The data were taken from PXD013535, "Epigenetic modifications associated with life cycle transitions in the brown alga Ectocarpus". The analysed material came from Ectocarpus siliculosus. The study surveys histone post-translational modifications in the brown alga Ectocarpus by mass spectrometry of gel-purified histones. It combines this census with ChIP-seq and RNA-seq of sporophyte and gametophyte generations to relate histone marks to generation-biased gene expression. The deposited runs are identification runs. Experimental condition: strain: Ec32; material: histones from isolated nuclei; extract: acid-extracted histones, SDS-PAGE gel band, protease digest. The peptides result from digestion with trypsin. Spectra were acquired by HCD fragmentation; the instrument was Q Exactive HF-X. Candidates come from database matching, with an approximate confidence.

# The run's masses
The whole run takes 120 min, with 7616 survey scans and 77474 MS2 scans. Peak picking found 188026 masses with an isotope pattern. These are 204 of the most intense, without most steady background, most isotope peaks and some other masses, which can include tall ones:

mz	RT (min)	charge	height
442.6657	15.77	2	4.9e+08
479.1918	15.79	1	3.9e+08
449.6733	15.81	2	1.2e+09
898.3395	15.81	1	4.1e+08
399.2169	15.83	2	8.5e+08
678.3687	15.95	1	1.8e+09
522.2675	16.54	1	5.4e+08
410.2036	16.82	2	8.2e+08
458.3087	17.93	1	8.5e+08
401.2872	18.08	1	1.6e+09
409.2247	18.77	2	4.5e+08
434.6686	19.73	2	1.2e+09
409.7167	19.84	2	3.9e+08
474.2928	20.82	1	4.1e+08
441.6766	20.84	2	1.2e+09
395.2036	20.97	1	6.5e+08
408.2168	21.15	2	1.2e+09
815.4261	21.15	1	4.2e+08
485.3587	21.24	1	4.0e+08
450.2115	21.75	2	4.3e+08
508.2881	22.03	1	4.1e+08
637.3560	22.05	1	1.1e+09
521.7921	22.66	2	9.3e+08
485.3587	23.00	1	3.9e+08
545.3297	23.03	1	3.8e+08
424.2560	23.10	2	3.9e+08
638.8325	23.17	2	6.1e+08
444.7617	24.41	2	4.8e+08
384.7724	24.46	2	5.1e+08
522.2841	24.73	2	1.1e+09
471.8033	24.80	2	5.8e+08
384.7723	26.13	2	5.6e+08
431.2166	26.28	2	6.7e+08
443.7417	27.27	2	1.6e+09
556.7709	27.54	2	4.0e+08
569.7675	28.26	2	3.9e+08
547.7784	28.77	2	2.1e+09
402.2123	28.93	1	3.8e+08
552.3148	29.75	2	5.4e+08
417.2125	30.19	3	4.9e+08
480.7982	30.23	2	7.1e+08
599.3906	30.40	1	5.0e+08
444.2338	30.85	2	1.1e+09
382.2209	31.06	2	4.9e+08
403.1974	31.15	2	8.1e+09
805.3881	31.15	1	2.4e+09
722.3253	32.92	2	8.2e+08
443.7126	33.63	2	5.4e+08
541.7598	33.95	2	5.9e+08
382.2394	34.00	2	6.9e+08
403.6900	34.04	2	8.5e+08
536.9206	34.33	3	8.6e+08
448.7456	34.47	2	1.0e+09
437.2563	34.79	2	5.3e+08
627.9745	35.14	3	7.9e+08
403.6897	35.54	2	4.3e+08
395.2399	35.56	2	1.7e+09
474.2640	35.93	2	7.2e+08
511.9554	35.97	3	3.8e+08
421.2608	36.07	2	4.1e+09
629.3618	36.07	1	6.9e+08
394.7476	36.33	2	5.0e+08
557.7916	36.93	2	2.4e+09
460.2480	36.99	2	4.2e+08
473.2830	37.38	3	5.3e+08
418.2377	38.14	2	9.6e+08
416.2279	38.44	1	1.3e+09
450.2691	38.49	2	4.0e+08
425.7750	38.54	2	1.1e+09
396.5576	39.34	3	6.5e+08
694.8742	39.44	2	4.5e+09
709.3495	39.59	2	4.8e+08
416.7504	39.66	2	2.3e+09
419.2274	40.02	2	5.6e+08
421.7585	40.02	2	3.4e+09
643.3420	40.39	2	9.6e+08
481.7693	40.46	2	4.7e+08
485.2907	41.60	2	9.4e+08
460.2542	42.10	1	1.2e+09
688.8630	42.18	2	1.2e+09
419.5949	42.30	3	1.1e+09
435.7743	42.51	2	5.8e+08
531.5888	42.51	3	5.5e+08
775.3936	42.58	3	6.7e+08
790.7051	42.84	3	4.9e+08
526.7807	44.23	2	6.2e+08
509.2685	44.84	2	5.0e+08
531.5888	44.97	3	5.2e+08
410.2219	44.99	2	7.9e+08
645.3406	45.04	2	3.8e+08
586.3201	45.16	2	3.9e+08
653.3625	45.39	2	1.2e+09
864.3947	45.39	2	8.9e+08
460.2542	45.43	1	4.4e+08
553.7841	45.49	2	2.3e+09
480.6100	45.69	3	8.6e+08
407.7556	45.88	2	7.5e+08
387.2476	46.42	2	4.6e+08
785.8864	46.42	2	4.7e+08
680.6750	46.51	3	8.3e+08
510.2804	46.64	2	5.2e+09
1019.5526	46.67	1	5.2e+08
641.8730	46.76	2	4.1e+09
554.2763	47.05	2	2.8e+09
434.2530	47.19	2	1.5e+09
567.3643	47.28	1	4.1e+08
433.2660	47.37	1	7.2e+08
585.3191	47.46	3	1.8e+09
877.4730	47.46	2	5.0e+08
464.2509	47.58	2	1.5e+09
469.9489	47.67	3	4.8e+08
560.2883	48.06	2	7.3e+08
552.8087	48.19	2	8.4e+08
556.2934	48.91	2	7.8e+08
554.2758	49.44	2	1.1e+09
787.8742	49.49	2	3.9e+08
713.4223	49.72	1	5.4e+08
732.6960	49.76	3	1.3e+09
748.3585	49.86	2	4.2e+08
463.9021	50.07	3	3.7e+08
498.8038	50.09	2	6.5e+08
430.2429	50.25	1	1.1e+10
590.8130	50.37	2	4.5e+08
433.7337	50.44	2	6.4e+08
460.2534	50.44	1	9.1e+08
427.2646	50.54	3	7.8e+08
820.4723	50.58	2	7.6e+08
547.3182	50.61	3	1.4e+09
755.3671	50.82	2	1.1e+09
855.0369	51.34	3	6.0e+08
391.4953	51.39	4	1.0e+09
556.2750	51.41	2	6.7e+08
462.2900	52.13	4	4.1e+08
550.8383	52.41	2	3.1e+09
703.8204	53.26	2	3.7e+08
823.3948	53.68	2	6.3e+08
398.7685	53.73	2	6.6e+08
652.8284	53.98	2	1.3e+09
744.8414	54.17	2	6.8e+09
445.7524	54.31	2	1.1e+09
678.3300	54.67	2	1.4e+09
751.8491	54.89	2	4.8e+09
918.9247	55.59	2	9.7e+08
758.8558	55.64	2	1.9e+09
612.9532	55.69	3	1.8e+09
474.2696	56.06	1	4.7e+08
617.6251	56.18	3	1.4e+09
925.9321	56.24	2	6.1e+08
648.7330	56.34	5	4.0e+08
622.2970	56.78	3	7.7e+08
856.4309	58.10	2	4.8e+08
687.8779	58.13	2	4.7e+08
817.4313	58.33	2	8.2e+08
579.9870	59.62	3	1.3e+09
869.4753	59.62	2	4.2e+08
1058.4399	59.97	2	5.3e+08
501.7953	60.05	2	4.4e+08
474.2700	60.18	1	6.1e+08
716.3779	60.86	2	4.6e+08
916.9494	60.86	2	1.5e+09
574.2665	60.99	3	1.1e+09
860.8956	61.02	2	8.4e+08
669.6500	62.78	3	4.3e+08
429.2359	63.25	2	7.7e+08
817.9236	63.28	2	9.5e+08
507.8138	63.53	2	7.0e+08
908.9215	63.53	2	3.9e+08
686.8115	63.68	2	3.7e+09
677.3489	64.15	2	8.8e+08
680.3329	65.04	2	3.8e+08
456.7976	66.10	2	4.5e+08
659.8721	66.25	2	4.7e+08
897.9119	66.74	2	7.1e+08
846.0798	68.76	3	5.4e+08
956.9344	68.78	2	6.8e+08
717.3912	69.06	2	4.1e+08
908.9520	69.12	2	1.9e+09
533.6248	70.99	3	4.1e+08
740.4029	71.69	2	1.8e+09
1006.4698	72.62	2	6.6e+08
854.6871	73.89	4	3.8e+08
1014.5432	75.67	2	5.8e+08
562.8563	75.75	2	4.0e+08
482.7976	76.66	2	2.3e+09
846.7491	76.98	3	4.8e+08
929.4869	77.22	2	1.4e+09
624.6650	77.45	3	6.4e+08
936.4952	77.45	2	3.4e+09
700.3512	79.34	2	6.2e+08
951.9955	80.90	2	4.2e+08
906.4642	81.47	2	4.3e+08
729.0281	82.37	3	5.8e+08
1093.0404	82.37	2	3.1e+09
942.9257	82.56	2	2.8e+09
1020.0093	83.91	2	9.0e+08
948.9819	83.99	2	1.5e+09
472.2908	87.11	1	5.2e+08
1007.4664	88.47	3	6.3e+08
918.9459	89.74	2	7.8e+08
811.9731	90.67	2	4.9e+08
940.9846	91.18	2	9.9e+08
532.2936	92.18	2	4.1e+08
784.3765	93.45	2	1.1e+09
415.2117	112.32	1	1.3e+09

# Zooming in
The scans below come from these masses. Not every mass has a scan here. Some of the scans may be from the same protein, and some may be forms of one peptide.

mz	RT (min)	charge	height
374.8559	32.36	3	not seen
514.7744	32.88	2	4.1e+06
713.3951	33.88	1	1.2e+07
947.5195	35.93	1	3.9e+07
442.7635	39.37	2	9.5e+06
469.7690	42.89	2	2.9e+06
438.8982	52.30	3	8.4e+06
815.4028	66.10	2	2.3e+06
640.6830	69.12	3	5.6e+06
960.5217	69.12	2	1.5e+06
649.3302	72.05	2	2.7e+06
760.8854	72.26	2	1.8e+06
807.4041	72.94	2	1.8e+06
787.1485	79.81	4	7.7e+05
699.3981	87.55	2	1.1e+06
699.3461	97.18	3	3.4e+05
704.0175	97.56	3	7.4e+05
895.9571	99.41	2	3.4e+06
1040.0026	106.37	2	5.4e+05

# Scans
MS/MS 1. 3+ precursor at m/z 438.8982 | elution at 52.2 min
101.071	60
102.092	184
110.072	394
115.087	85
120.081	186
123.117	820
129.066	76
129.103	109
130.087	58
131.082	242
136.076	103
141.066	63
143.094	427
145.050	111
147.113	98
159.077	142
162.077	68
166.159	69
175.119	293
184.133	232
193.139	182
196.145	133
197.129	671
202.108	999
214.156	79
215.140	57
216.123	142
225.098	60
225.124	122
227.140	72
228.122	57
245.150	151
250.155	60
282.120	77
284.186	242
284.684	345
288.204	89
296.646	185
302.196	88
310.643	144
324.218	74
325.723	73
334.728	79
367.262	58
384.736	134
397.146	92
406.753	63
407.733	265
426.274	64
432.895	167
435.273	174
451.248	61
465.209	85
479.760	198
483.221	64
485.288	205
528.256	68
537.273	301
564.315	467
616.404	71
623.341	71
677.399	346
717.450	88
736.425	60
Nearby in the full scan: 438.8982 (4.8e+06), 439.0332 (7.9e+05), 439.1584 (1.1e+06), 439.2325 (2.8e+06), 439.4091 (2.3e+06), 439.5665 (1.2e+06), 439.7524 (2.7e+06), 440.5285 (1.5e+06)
Likeliest peptide: QLDGSHIEFLR
Assignment confidence: 0.99
Source protein: Phospho-2-dehydro-3-deoxyheptonate aldolase (Esi_0145_0051, D8LFA5)
Ions assigned:
* 564.315 = y4
* 110.072 = imm. H
* 677.399 = y5
* 537.273 = y9 2+
* 175.119 = y1
* 407.733 = y6 2+
* 479.760 = y8 2+
* 120.081 = imm. F
* 435.273 = y3
* 432.895 = precursor-H2O 3+
* 310.643 = b6-H2O 2+
* 225.124 = b2-NH3
* 397.146 = int(DGSH)
* 288.204 = y2
* 214.156 = a2
* 282.120 = int(GSH)
* 483.221 = b5-H2O
* 451.248 = y7 2+
* 101.071 = a1

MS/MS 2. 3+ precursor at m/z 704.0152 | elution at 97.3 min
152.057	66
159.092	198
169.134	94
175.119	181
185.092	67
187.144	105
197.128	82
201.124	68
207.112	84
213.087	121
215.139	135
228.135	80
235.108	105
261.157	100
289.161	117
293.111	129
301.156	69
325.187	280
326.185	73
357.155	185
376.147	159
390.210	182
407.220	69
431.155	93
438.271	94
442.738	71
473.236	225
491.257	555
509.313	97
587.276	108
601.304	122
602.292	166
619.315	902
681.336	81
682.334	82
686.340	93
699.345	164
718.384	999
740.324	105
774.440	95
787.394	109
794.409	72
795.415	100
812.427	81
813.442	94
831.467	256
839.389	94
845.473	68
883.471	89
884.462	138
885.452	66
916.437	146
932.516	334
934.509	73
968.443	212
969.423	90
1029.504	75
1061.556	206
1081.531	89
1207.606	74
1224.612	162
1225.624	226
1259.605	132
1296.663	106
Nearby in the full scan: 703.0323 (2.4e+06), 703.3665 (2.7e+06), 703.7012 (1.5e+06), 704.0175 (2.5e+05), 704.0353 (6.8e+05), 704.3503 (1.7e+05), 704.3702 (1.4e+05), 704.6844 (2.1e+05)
Likeliest peptide: C[Carbamidomethyl]PPE[Methyl]ELVEILETVNPDNK
Assignment confidence: 0.20
Other contenders: C[Carbamidomethyl]PPEE[Methyl]LVEILETVNPDNK (0.20)
The peaks do not settle the modification site.
Source protein: Phospho-2-dehydro-3-deoxyheptonate aldolase (Esi_0145_0051, D8LFA5), if the peptide is right
Ions assigned for the leading candidate:
* 473.236 = y4
* 968.443 = b8
* 916.437 = y8
* 787.394 = y7
* 587.276 = y5
* 740.324 = b6
* 261.157 = y2
* 839.389 = b7
* 686.340 = y6
* 1081.531 = b9
* 1029.504 = y9

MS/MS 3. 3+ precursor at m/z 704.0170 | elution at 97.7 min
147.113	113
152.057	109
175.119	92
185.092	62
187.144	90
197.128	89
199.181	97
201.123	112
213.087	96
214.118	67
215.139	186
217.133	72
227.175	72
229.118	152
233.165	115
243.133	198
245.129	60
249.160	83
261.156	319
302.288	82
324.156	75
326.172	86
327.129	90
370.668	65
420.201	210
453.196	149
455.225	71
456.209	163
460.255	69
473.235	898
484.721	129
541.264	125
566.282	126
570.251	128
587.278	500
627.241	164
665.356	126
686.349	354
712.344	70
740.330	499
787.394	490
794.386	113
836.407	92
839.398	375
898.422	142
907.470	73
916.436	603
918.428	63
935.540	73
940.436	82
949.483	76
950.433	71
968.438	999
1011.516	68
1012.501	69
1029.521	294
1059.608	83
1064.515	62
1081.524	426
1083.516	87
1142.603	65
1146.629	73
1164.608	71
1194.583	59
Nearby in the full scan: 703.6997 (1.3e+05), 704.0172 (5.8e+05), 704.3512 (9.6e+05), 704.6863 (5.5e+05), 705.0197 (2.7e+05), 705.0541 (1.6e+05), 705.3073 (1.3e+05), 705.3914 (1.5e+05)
Likeliest peptide: C[Propionamide]PPEELVEILETVNPDNK
Assignment confidence: 0.65
Source protein: Phospho-2-dehydro-3-deoxyheptonate aldolase (Esi_0145_0051, D8LFA5), if the peptide is right
Ions assigned:
* 968.438 = b8
* 473.235 = y4
* 916.436 = y8
* 587.278 = y5
* 740.330 = b6
* 787.394 = y7
* 1081.524 = b9
* 839.398 = b7
* 686.349 = y6
* 261.156 = y2
* 1029.521 = y9
* 243.133 = int(EL)
* 215.139 = int(EL-CO)
* 627.241 = b5
* 456.209 = y4-NH3
* 229.118 = int(VE)
* 453.196 = int(PPEE)
* 898.422 = y8-H2O
* 570.251 = y5-NH3
* 566.282 = int(PPEEL)
* 147.113 = y1
* 201.123 = int(TV)
* 199.181 = int(IL-CO)
* 213.087 = int(PD)
* 327.129 = int(NPD)
* 324.156 = int(PPE)
* 227.175 = int(IL)
* 455.225 = y4-H2O
* 950.433 = b8-H2O
* 1012.501 = y9-NH3
* 1011.516 = y9-H2O
* 214.118 = int(VN)
* 1142.603 = y10
* 185.092 = int(PD-CO)

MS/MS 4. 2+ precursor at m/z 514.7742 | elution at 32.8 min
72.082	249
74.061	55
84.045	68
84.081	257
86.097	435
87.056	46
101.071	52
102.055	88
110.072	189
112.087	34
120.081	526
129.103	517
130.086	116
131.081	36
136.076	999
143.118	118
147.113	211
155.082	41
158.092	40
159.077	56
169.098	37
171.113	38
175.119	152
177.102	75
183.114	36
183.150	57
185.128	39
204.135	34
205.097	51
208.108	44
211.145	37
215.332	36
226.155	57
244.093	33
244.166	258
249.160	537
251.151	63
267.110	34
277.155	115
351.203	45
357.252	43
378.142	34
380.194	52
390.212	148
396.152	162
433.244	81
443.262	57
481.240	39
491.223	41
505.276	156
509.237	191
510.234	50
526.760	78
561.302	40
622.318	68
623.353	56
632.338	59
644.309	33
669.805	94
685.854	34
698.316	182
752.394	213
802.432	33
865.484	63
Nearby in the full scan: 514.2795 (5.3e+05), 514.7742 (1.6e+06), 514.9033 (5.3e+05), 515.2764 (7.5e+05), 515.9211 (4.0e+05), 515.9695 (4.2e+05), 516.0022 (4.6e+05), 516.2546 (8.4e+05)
Likeliest peptide: YLEEHLPK
Assignment confidence: 0.99
Source protein: Phospho-2-dehydro-3-deoxyheptonate aldolase (Esi_0145_0051, D8LFA5)
Ions assigned:
* 136.076 = imm. Y
* 249.160 = a2
* 129.103 = y1-H2O
* 86.097 = imm. L/I
* 244.166 = y2
* 84.081 = imm. K-NH3
* 752.394 = y6
* 147.113 = y1
* 509.237 = int(LEEH)
* 110.072 = imm. H
* 396.152 = int(EEH)
* 130.086 = y1-NH3
* 277.155 = b2
* 102.055 = imm. E
* 433.244 = y7 2+
* 84.045 = imm. E-H2O
* 865.484 = y7
* 251.151 = int(HL)
* 226.155 = y2-H2O
* 183.150 = int(LP-CO)
* 623.353 = y5
* 380.194 = int(EHL)
* 357.252 = y3
* 211.145 = int(LP)
* 267.110 = int(EH)
* 378.142 = int(EEH-H2O)

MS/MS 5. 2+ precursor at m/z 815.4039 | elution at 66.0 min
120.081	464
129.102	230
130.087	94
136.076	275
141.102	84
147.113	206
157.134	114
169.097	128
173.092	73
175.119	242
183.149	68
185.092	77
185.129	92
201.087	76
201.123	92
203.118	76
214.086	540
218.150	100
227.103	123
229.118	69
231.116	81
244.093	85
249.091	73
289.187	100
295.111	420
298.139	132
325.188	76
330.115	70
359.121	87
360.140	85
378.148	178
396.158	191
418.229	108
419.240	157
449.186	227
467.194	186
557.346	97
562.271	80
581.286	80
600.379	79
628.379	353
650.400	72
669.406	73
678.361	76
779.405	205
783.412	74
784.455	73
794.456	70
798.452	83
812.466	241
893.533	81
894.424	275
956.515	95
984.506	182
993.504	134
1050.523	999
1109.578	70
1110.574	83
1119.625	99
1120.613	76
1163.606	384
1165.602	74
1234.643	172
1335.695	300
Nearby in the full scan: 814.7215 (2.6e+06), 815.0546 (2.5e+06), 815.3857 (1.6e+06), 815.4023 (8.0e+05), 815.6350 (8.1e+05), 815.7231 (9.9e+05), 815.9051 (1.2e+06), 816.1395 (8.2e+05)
Likeliest peptide: FM[Oxidation]TAIGVDTTSAPFR
Assignment confidence: 0.99
Source protein: Phospho-2-dehydro-3-deoxyheptonate aldolase (Esi_0145_0051, D8LFA5)
Ions assigned:
* 1050.523 = y10
* 120.081 = imm. F
* 295.111 = b2
* 1163.606 = y11
* 1335.695 = y13
* 894.424 = y8
* 175.119 = y1
* 449.186 = b4-H2O
* 779.405 = y7
* 396.158 = b3
* 467.194 = b4
* 378.148 = b3-H2O
* 1234.643 = y12
* 419.240 = y3
* 993.504 = y9
* 169.097 = int(AP)
* 157.134 = int(AI-CO)
* 185.129 = int(AI)
* 141.102 = int(AP-CO)
* 562.271 = b5-H2O
* 678.361 = y6
* 173.092 = int(TA)
* 249.091 = int(M[Oxidation]T)
Likely also present: RVTSLAPSPAEEEFEM[Oxidation]AYEAAK (3+, m/z 814.72): y1 147.113, y2 218.150, y3 289.187, y4 418.229, b6 628.379, b8 812.466

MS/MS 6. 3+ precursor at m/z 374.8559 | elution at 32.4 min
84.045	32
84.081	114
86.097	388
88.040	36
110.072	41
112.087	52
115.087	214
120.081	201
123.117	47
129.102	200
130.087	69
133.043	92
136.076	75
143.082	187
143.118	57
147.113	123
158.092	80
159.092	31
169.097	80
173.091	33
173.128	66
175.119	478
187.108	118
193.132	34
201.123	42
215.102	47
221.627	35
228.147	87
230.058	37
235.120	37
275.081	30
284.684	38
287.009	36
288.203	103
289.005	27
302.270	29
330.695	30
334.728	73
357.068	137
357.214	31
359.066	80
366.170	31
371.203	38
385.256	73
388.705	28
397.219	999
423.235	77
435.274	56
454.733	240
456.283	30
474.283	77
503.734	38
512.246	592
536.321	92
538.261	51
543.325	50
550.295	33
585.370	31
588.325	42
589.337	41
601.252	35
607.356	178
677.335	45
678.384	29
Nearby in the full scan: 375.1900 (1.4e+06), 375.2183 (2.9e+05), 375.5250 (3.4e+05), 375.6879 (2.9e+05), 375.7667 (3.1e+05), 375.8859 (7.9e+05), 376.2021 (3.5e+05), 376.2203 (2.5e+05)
Likeliest peptide: VDDVRDTFR
Assignment confidence: 0.99
Source protein: Phospho-2-dehydro-3-deoxyheptonate aldolase (Esi_0145_0051, D8LFA5)
Ions assigned:
* 397.219 = y6 2+
* 512.246 = y8 2+
* 175.119 = y1
* 454.733 = y7 2+
* 120.081 = imm. F
* 187.108 = a2
* 158.092 = y1-NH3
* 423.235 = y3
* 112.087 = imm. R-NH3
* 538.261 = y4
* 215.102 = b2
* 677.335 = y5-NH3
* 503.734 = y8-NH3 2+
* 371.203 = int(DVR)
* 88.040 = imm. D
* 388.705 = y6-NH3 2+

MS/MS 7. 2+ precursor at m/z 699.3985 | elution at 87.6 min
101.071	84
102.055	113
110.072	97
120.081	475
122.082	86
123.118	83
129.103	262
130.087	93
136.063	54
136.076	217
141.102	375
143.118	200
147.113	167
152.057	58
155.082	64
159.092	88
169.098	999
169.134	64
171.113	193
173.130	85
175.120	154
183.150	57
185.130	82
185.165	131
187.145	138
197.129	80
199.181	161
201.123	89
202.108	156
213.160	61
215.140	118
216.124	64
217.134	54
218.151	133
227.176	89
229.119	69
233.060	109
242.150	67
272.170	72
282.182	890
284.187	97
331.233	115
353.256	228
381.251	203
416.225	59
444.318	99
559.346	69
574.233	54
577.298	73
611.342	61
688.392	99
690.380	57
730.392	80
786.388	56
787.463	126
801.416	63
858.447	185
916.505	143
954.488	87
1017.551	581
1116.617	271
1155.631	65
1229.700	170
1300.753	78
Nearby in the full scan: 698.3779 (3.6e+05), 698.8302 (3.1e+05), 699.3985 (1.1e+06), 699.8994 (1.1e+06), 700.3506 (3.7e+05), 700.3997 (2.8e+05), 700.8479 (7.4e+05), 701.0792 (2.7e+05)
Likeliest peptide: PALVTEVEDILAK
Assignment confidence: 0.99
Source protein: Phospho-2-dehydro-3-deoxyheptonate aldolase (Esi_0145_0051, D8LFA5)
Ions assigned:
* 169.098 = b2
* 282.182 = b3
* 1017.551 = y9
* 141.102 = a2
* 1116.617 = y10
* 129.103 = y1-H2O
* 353.256 = a4
* 381.251 = b4
* 1229.700 = y11
* 147.113 = y1
* 199.181 = int(IL-CO)
* 916.505 = y8
* 218.151 = y2
* 185.165 = int(LV-CO)
* 787.463 = y7
* 331.233 = y3
* 102.055 = imm. E
* 688.392 = y6
* 444.318 = y4
* 130.087 = y1-NH3
* 227.176 = int(IL)
* 201.123 = y2-NH3
* 954.488 = b9
* 185.130 = int(AL)
* 1300.753 = y12
* 229.119 = int(EV)
* 559.346 = y5
* 213.160 = int(LV)
* 611.342 = b6

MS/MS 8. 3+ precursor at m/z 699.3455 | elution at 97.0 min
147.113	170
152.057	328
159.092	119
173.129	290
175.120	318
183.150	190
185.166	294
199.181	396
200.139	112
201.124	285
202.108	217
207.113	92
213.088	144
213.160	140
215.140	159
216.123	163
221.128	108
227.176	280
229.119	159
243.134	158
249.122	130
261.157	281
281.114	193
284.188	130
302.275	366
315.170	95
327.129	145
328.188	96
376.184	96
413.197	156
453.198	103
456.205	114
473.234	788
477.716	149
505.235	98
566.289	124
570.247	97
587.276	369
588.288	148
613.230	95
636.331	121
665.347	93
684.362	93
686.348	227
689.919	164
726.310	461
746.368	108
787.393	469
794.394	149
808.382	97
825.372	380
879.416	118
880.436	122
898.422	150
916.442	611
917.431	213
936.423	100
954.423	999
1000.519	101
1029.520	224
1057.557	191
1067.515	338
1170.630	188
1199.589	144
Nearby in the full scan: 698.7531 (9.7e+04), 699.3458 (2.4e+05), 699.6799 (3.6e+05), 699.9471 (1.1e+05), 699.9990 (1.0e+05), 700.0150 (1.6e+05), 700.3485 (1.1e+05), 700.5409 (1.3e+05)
Likeliest peptide: C[Carbamidomethyl]PPEELVEILETVNPDNK
Assignment confidence: 0.99
Source protein: Phospho-2-dehydro-3-deoxyheptonate aldolase (Esi_0145_0051, D8LFA5)
Ions assigned:
* 954.423 = b8
* 473.234 = y4
* 916.442 = y8
* 787.393 = y7
* 726.310 = b6
* 199.181 = int(IL-CO)
* 825.372 = b7
* 587.276 = y5
* 1067.515 = b9
* 185.166 = int(LV-CO)
* 173.129 = int(TV-CO)
* 201.124 = int(TV)
* 261.157 = y2
* 227.176 = int(IL)
* 686.348 = y6
* 1029.520 = y9
* 147.113 = y1
* 229.119 = int(VE)
* 215.140 = int(EL-CO)
* 243.134 = int(EL)
* 898.422 = y8-H2O
* 327.129 = int(NPD)
* 213.088 = int(PD)
* 213.160 = int(LV)
* 636.331 = y11 2+
* 456.205 = y4-NH3
* 453.198 = int(PPEE)
* 936.423 = b8-H2O
* 570.247 = y5-NH3
* 376.184 = y3
* 613.230 = b5
* 665.347 = int(PPEELV)

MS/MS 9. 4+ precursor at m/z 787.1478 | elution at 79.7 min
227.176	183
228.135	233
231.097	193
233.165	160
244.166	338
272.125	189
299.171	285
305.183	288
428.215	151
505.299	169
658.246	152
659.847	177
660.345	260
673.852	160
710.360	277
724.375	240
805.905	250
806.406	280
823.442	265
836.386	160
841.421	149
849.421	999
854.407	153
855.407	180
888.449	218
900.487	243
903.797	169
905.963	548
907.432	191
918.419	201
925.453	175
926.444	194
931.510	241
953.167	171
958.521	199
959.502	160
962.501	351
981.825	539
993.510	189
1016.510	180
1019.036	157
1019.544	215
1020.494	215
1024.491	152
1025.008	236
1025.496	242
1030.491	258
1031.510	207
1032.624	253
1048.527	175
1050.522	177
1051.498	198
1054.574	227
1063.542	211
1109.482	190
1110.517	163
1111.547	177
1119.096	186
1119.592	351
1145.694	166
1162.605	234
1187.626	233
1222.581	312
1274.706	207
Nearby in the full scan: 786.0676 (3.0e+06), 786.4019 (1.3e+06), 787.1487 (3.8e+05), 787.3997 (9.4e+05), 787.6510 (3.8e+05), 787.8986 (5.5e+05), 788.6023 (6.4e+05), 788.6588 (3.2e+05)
Likeliest peptide: TTSFYTAHEALLLSYEQALTREDSLTGK
Assignment confidence: 0.99
Source protein: Phospho-2-dehydro-3-deoxyheptonate aldolase (Esi_0145_0051, D8LFA5)
Ions assigned:
* 849.421 = y15 2+
* 905.963 = y16 2+
* 981.825 = y26 3+
* 1119.592 = y10
* 962.501 = y17 2+
* 1222.581 = b11
* 305.183 = y3
* 806.406 = y14 2+ isotope
* 660.345 = y12 2+ isotope
* 805.905 = y14 2+
* 724.375 = y13 2+
* 1187.626 = y21 2+
* 1054.574 = y19 2+
* 888.449 = y8-NH3
* 1019.544 = y18 2+ isotope
* 1109.482 = b10
* 272.125 = b3-H2O
* 1119.096 = y20 2+
* 659.847 = y12 2+
* 903.797 = y24 3+
* 505.299 = y5
* 1019.036 = y18 2+

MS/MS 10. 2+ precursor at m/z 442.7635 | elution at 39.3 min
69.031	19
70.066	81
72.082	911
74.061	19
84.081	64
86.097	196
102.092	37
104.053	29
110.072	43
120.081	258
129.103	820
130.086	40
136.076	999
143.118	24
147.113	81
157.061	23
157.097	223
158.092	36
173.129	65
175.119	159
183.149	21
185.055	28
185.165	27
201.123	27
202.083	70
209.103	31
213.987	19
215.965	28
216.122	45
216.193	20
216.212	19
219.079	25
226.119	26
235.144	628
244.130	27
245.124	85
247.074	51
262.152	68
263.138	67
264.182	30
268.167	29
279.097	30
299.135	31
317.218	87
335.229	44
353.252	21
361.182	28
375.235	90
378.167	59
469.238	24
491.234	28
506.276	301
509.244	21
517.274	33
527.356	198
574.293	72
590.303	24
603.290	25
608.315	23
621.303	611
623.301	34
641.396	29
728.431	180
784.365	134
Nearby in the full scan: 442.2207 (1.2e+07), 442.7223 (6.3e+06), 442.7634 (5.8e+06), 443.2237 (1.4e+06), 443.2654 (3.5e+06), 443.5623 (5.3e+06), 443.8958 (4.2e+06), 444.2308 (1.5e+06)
Likeliest peptide: GVSNPIGIK
Assignment confidence: 0.99
Source protein: Phospho-2-dehydro-3-deoxyheptonate aldolase (Esi_0145_0051, D8LFA5)
Ions assigned:
* 72.082 = imm. V
* 129.103 = a2
* 157.097 = b2
* 527.356 = y5
* 86.097 = imm. L/I
* 728.431 = y7
* 317.218 = y3
* 147.113 = y1
* 70.066 = imm. P
* 84.081 = imm. K-NH3
* 130.086 = y1-NH3
* 299.135 = int(SNP)
* 264.182 = y5 2+
* 641.396 = y6
* 268.167 = int(PIG)
* 244.130 = b3
* 226.119 = b3-H2O
Likely also present: VYDMISR (2+, m/z 442.22): y1 175.119, y2 262.152, b2 263.138, y3 375.235, b3 378.167, y4 506.276, y5 621.303, y6 784.365

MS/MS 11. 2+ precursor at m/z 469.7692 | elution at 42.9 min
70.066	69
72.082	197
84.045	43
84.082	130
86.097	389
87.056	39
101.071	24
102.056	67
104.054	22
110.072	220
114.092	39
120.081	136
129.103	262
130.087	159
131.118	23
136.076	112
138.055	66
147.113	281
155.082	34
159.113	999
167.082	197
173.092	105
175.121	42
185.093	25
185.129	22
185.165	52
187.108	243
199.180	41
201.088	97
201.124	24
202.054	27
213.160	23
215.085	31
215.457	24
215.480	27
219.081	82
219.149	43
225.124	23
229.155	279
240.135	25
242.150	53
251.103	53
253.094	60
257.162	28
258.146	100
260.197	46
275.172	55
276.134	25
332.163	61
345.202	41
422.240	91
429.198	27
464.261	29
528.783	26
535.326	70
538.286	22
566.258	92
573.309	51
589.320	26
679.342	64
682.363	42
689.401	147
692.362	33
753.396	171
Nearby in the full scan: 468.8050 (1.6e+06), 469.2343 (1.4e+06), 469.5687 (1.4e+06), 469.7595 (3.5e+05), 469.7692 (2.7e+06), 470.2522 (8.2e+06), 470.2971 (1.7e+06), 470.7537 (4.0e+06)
Likeliest peptide: no reliable match
Part of the spectrum fits: SVAM[Oxidation]IFQK (2+, m/z 470.25): y1 147.113, b2 187.108, b3 258.146, y2 275.172, y3 422.240, y4 535.326, y5 682.363, y6 753.396

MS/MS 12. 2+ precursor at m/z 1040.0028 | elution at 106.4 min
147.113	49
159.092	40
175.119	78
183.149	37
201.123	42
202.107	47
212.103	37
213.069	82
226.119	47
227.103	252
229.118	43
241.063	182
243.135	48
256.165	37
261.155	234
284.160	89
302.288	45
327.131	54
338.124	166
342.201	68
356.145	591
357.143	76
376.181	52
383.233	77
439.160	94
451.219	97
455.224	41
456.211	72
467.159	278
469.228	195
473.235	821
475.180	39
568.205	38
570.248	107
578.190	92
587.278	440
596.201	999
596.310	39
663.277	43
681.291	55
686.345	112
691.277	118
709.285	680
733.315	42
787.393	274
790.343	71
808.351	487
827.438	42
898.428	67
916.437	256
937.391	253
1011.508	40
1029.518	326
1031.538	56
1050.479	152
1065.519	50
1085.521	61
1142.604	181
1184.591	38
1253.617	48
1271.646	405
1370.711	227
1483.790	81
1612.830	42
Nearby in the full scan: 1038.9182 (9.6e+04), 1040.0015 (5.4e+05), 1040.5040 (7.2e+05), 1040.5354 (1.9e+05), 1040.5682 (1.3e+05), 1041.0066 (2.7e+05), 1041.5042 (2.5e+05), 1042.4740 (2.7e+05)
Relative to scan 8, the neutral mass is about 17.02 Da lighter. The peaks in common include scan 8's y2, y3, y4, y5, y6, y7, y8 and y9. Shifted by that mass: that scan's b5 to 596.201, b6 to 709.285, b7 to 808.351, b8 to 937.391, b9 to 1050.479.
Likeliest peptide: C[Pyro-carbamidomethyl]PPEELVEILETVNPDNK
Assignment confidence: 0.75
Source protein: Phospho-2-dehydro-3-deoxyheptonate aldolase (Esi_0145_0051, D8LFA5), if the peptide is right
Ions assigned:
* 596.201 = b5
* 473.235 = y4
* 709.285 = b6
* 356.145 = int(PEE)
* 808.351 = b7
* 587.278 = y5
* 1271.646 = y11
* 1029.518 = y9
* 467.159 = b4
* 787.393 = y7
* 916.437 = y8
* 937.391 = b8
* 227.103 = int(PE)
* 261.155 = y2
* 1370.711 = y12
* 469.228 = int(PEEL)
* 241.063 = b2
* 1142.604 = y10
* 1050.479 = b9
* 691.277 = b6-H2O
* 686.345 = y6
* 570.248 = y5-NH3
* 578.190 = b5-H2O
* 213.069 = a2
* 1483.790 = y13
* 456.211 = y4-NH3
* 790.343 = b7-H2O
* 342.201 = int(ELV)
* 898.428 = y8-H2O
* 681.291 = a6
* 327.131 = int(NPD)
* 376.181 = y3
* 147.113 = y1
* 243.135 = int(EL)
* 229.118 = int(VE)
* 1612.830 = y14
* 201.123 = int(TV)
* 455.224 = y4-H2O
* 1011.508 = y9-H2O
* 568.205 = a5
* 212.103 = int(NP)

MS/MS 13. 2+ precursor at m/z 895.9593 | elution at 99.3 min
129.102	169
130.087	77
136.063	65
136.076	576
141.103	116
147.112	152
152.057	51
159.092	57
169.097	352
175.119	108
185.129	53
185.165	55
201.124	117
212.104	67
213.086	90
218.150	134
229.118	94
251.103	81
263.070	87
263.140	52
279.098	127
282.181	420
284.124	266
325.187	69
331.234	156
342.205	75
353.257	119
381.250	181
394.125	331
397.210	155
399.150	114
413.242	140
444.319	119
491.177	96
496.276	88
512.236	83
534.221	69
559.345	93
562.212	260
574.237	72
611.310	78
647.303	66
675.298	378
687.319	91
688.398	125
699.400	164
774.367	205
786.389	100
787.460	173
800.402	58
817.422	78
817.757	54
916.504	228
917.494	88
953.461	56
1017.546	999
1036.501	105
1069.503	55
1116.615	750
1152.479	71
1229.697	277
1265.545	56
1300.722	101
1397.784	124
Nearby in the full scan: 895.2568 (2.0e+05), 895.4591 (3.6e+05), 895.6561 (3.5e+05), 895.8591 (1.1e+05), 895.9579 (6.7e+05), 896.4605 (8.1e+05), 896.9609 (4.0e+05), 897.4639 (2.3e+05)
Compared with scan 7, this peptide measures about 393.12 Da heavier. Shared peaks include that scan's y3, y4, y5, y7, y8, y9, y10 and y11. Moved by the same mass: that scan's b2 to 562.212 (b5 here), b3 to 675.298 (b6 here), b4 to 774.367 (b7 here).
Likeliest peptide: YDDPALVTEVEDILAK
Assignment confidence: 0.99
Source protein: Phospho-2-dehydro-3-deoxyheptonate aldolase (Esi_0145_0051, D8LFA5)
Ions assigned:
* 1017.546 = y9
* 1116.615 = y10
* 136.076 = imm. Y
* 282.181 = int(PAL)
* 675.298 = b6
* 169.097 = int(PA)
* 394.125 = b3
* 1229.697 = y11
* 284.124 = int(DPA)
* 562.212 = b5
* 916.504 = y8
* 774.367 = b7
* 381.250 = int(PALV)
* 787.460 = y7
* 129.102 = y1-H2O
* 699.400 = y13 2+
* 331.234 = y3
* 397.210 = int(DPAL)
* 147.112 = y1
* 413.242 = int(DILA)
* 218.150 = y2
* 279.098 = b2
* 1397.784 = y13
* 444.319 = y4
* 201.124 = y2-NH3
* 141.103 = int(PA-CO)
* 399.150 = int(DDPA)
* 491.177 = b4
* 229.118 = int(EV)
* 559.345 = y5
* 213.086 = int(DP)
* 251.103 = a2
* 130.087 = y1-NH3
* 342.205 = int(DIL)
* 534.221 = a5
* 647.303 = a6
* 185.129 = int(AL)

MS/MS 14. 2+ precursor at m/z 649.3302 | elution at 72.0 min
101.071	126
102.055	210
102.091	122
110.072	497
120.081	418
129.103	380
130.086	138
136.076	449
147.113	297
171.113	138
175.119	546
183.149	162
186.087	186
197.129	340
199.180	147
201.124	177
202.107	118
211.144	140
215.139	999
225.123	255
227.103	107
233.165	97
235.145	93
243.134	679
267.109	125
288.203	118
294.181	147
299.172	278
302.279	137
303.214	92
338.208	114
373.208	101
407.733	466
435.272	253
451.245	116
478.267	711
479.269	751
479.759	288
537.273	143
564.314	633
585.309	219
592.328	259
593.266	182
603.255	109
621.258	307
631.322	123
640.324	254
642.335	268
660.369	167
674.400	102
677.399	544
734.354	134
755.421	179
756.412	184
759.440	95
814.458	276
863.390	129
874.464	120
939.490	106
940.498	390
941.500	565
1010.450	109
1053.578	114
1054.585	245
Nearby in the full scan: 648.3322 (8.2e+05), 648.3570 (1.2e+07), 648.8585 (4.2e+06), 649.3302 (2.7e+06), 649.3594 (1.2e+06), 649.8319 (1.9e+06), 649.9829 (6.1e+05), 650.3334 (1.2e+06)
Against scan 1, the neutral mass is about 17.03 Da lighter. Shared peaks include scan 1's y2, y3, y4, y5, y6 2+, y7 2+, y8 2+ and y9 2+.
Likeliest peptide: [Gln->pyro-Glu]-QLDGSHIEFLR
Assignment confidence: 0.99
Source protein: Phospho-2-dehydro-3-deoxyheptonate aldolase (Esi_0145_0051, D8LFA5)
Ions assigned:
* 215.139 = int(IE-CO)
* 243.134 = int(IE)
* 564.314 = y4
* 175.119 = y1
* 677.399 = y5
* 110.072 = imm. H
* 407.733 = y6 2+
* 120.081 = imm. F
* 940.498 = y8-H2O
* 197.129 = a2
* 621.258 = b6
* 479.759 = y8 2+
* 814.458 = y6
* 225.123 = b2
* 640.324 = precursor-H2O 2+
* 435.272 = y3
* 102.055 = imm. E
* 593.266 = a6
* 660.369 = y5-NH3
* 537.273 = y9 2+
* 734.354 = b7
* 863.390 = b8
* 101.071 = imm. Q
* 288.203 = y2
* 451.245 = y7 2+
* 603.255 = b6-H2O
* 1010.450 = b9

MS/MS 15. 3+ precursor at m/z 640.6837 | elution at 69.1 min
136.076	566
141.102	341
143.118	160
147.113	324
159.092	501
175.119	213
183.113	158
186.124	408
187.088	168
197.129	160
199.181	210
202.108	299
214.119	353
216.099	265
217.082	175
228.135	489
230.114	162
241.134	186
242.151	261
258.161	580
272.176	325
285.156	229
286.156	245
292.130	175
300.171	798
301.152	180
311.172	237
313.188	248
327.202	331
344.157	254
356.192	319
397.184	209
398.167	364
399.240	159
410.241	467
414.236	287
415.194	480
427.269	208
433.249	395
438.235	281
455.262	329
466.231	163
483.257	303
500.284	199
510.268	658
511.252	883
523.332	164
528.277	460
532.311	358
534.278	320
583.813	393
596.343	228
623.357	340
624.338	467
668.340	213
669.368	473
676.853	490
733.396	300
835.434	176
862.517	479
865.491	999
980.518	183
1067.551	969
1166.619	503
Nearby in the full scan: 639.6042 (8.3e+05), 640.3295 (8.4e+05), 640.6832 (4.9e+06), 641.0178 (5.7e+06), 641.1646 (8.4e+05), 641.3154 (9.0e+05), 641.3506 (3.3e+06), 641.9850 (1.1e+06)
Likeliest peptide: AGLNVLWVSDPVHGNTIK
Assignment confidence: 0.99
Source protein: Phospho-2-dehydro-3-deoxyheptonate aldolase (Esi_0145_0051, D8LFA5)
Ions assigned:
* 865.491 = y8
* 1067.551 = y10
* 1166.619 = y11
* 159.092 = imm. W
* 676.853 = y12 2+
* 669.368 = y6
* 433.249 = y8 2+
* 583.813 = y11 2+
* 532.311 = y5
* 327.202 = int(LNV)
* 455.262 = b5
* 147.113 = y1
* 534.278 = y10 2+
* 356.192 = b4
* 733.396 = y13 2+
* 438.235 = b5-NH3
* 242.151 = b3
* 285.156 = int(GLN)
* 668.340 = y12-NH3 2+
* 427.269 = a5
* 980.518 = y9
* 399.240 = int(VLW)

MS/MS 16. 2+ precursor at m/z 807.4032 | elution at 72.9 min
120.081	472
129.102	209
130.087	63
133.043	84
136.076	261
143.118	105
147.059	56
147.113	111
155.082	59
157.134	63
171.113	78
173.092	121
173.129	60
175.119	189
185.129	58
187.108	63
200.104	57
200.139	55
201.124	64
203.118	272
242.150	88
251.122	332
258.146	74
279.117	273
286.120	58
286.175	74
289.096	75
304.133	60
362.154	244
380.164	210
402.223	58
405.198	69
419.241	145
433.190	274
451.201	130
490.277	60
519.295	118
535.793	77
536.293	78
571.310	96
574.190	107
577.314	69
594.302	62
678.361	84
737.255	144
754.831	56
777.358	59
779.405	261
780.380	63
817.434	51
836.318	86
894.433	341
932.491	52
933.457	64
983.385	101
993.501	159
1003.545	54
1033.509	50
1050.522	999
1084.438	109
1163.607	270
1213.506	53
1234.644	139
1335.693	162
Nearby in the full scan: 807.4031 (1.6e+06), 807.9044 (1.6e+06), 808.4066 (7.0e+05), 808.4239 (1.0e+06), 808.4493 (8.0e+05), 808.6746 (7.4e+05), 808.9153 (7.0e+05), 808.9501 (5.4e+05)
Relative to scan 5, this peptide measures about 16.00 Da lighter. Shared peaks include that scan's y6, y7, y8, y9, y10, y11, y12 and y13. Moved by the same mass: scan 5's b2 to 279.117, b3 to 380.164, b4 to 451.201.
Likeliest peptide: FMTAIGVDTTSAPFR
Assignment confidence: 0.99
Source protein: Phospho-2-dehydro-3-deoxyheptonate aldolase (Esi_0145_0051, D8LFA5)
Ions assigned:
* 1050.522 = y10
* 120.081 = imm. F
* 894.433 = y8
* 251.122 = a2
* 433.190 = b4-H2O
* 279.117 = b2
* 1163.607 = y11
* 779.405 = y7
* 362.154 = b3-H2O
* 380.164 = b3
* 175.119 = y1
* 1335.693 = y13
* 993.501 = y9
* 419.241 = y3
* 1234.644 = y12
* 451.201 = b4
* 173.092 = int(TA)
* 143.118 = int(IG-CO)
* 242.150 = int(AIG)
* 678.361 = y6
* 171.113 = int(IG)
* 286.175 = int(TAI)
* 577.314 = y5
* 157.134 = int(AI-CO)
* 490.277 = y4
* 304.133 = int(MTA)
* 155.082 = int(TA-H2O)
* 286.120 = int(MTA-H2O)
* 185.129 = int(AI)

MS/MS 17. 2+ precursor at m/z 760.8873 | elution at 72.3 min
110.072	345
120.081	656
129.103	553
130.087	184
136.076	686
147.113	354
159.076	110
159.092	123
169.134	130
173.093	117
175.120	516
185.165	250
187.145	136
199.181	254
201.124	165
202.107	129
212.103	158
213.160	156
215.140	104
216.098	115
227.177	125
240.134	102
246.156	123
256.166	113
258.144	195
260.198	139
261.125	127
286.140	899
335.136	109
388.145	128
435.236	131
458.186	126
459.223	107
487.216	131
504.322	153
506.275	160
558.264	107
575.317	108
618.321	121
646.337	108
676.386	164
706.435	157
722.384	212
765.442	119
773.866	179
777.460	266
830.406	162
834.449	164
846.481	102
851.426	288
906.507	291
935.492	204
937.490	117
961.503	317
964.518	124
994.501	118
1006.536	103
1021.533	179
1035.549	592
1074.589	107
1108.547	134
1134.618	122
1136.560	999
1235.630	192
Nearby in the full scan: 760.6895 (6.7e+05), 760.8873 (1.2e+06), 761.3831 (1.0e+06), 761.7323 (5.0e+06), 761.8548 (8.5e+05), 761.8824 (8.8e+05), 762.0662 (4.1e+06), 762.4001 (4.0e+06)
Likeliest peptide: GDIVN[Deamidated]GLEFTEVAR
Assignment confidence: 0.90
Source protein: Phospho-2-dehydro-3-deoxyheptonate aldolase (Esi_0145_0051, D8LFA5)
Ions assigned:
* 1136.560 = y10
* 286.140 = b3
* 120.081 = imm. F
* 175.120 = y1
* 851.426 = y7
* 722.384 = y6
* 258.144 = a3
* 1235.630 = y11
* 1021.533 = y9
* 964.518 = y8
* 246.156 = y2
* 618.321 = y11 2+
* 575.317 = y5

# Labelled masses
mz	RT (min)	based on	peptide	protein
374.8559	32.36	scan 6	VDDVRDTFR	Phospho-2-dehydro-3-deoxyheptonate aldolase (D8LFA5)
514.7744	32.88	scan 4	YLEEHLPK	Phospho-2-dehydro-3-deoxyheptonate aldolase (D8LFA5)
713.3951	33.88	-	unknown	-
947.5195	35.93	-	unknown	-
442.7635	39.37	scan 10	GVSNPIGIK	Phospho-2-dehydro-3-deoxyheptonate aldolase (D8LFA5)
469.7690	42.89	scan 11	unknown	-
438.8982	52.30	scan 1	QLDGSHIEFLR	Phospho-2-dehydro-3-deoxyheptonate aldolase (D8LFA5)
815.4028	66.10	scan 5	FM[Oxidation]TAIGVDTTSAPFR	Phospho-2-dehydro-3-deoxyheptonate aldolase (D8LFA5)
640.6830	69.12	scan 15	AGLNVLWVSDPVHGNTIK	Phospho-2-dehydro-3-deoxyheptonate aldolase (D8LFA5)
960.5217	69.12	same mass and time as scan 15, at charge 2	AGLNVLWVSDPVHGNTIK	Phospho-2-dehydro-3-deoxyheptonate aldolase (D8LFA5)
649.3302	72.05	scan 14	[Gln->pyro-Glu]-QLDGSHIEFLR	Phospho-2-dehydro-3-deoxyheptonate aldolase (D8LFA5)
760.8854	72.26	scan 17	GDIVN[Deamidated]GLEFTEVAR	Phospho-2-dehydro-3-deoxyheptonate aldolase (D8LFA5)
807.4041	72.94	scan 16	FMTAIGVDTTSAPFR	Phospho-2-dehydro-3-deoxyheptonate aldolase (D8LFA5)
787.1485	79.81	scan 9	TTSFYTAHEALLLSYEQALTREDSLTGK	Phospho-2-dehydro-3-deoxyheptonate aldolase (D8LFA5)
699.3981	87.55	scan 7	PALVTEVEDILAK	Phospho-2-dehydro-3-deoxyheptonate aldolase (D8LFA5)
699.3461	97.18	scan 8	C[Carbamidomethyl]PPEELVEILETVNPDNK	Phospho-2-dehydro-3-deoxyheptonate aldolase (D8LFA5)
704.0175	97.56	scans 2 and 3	C[Propionamide]PPEELVEILETVNPDNK (uncertain)	Phospho-2-dehydro-3-deoxyheptonate aldolase (D8LFA5), if the peptide is right
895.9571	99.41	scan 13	YDDPALVTEVEDILAK	Phospho-2-dehydro-3-deoxyheptonate aldolase (D8LFA5)
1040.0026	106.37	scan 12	C[Pyro-carbamidomethyl]PPEELVEILETVNPDNK (uncertain)	Phospho-2-dehydro-3-deoxyheptonate aldolase (D8LFA5), if the peptide is right

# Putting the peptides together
- Scans 1, 4, 5, 6, 7, 8, 9, 10, 13, 14, 15, 16 and 17: 11 peptides of Phospho-2-dehydro-3-deoxyheptonate aldolase (Esi_0145_0051, D8LFA5). These scans cover residues 87-102, 144-152, 200-213, 278-320, 337-356, 361-378, 392-399 and 407-424 of its 523 residues. Scans 2, 3 and 12 may belong here too.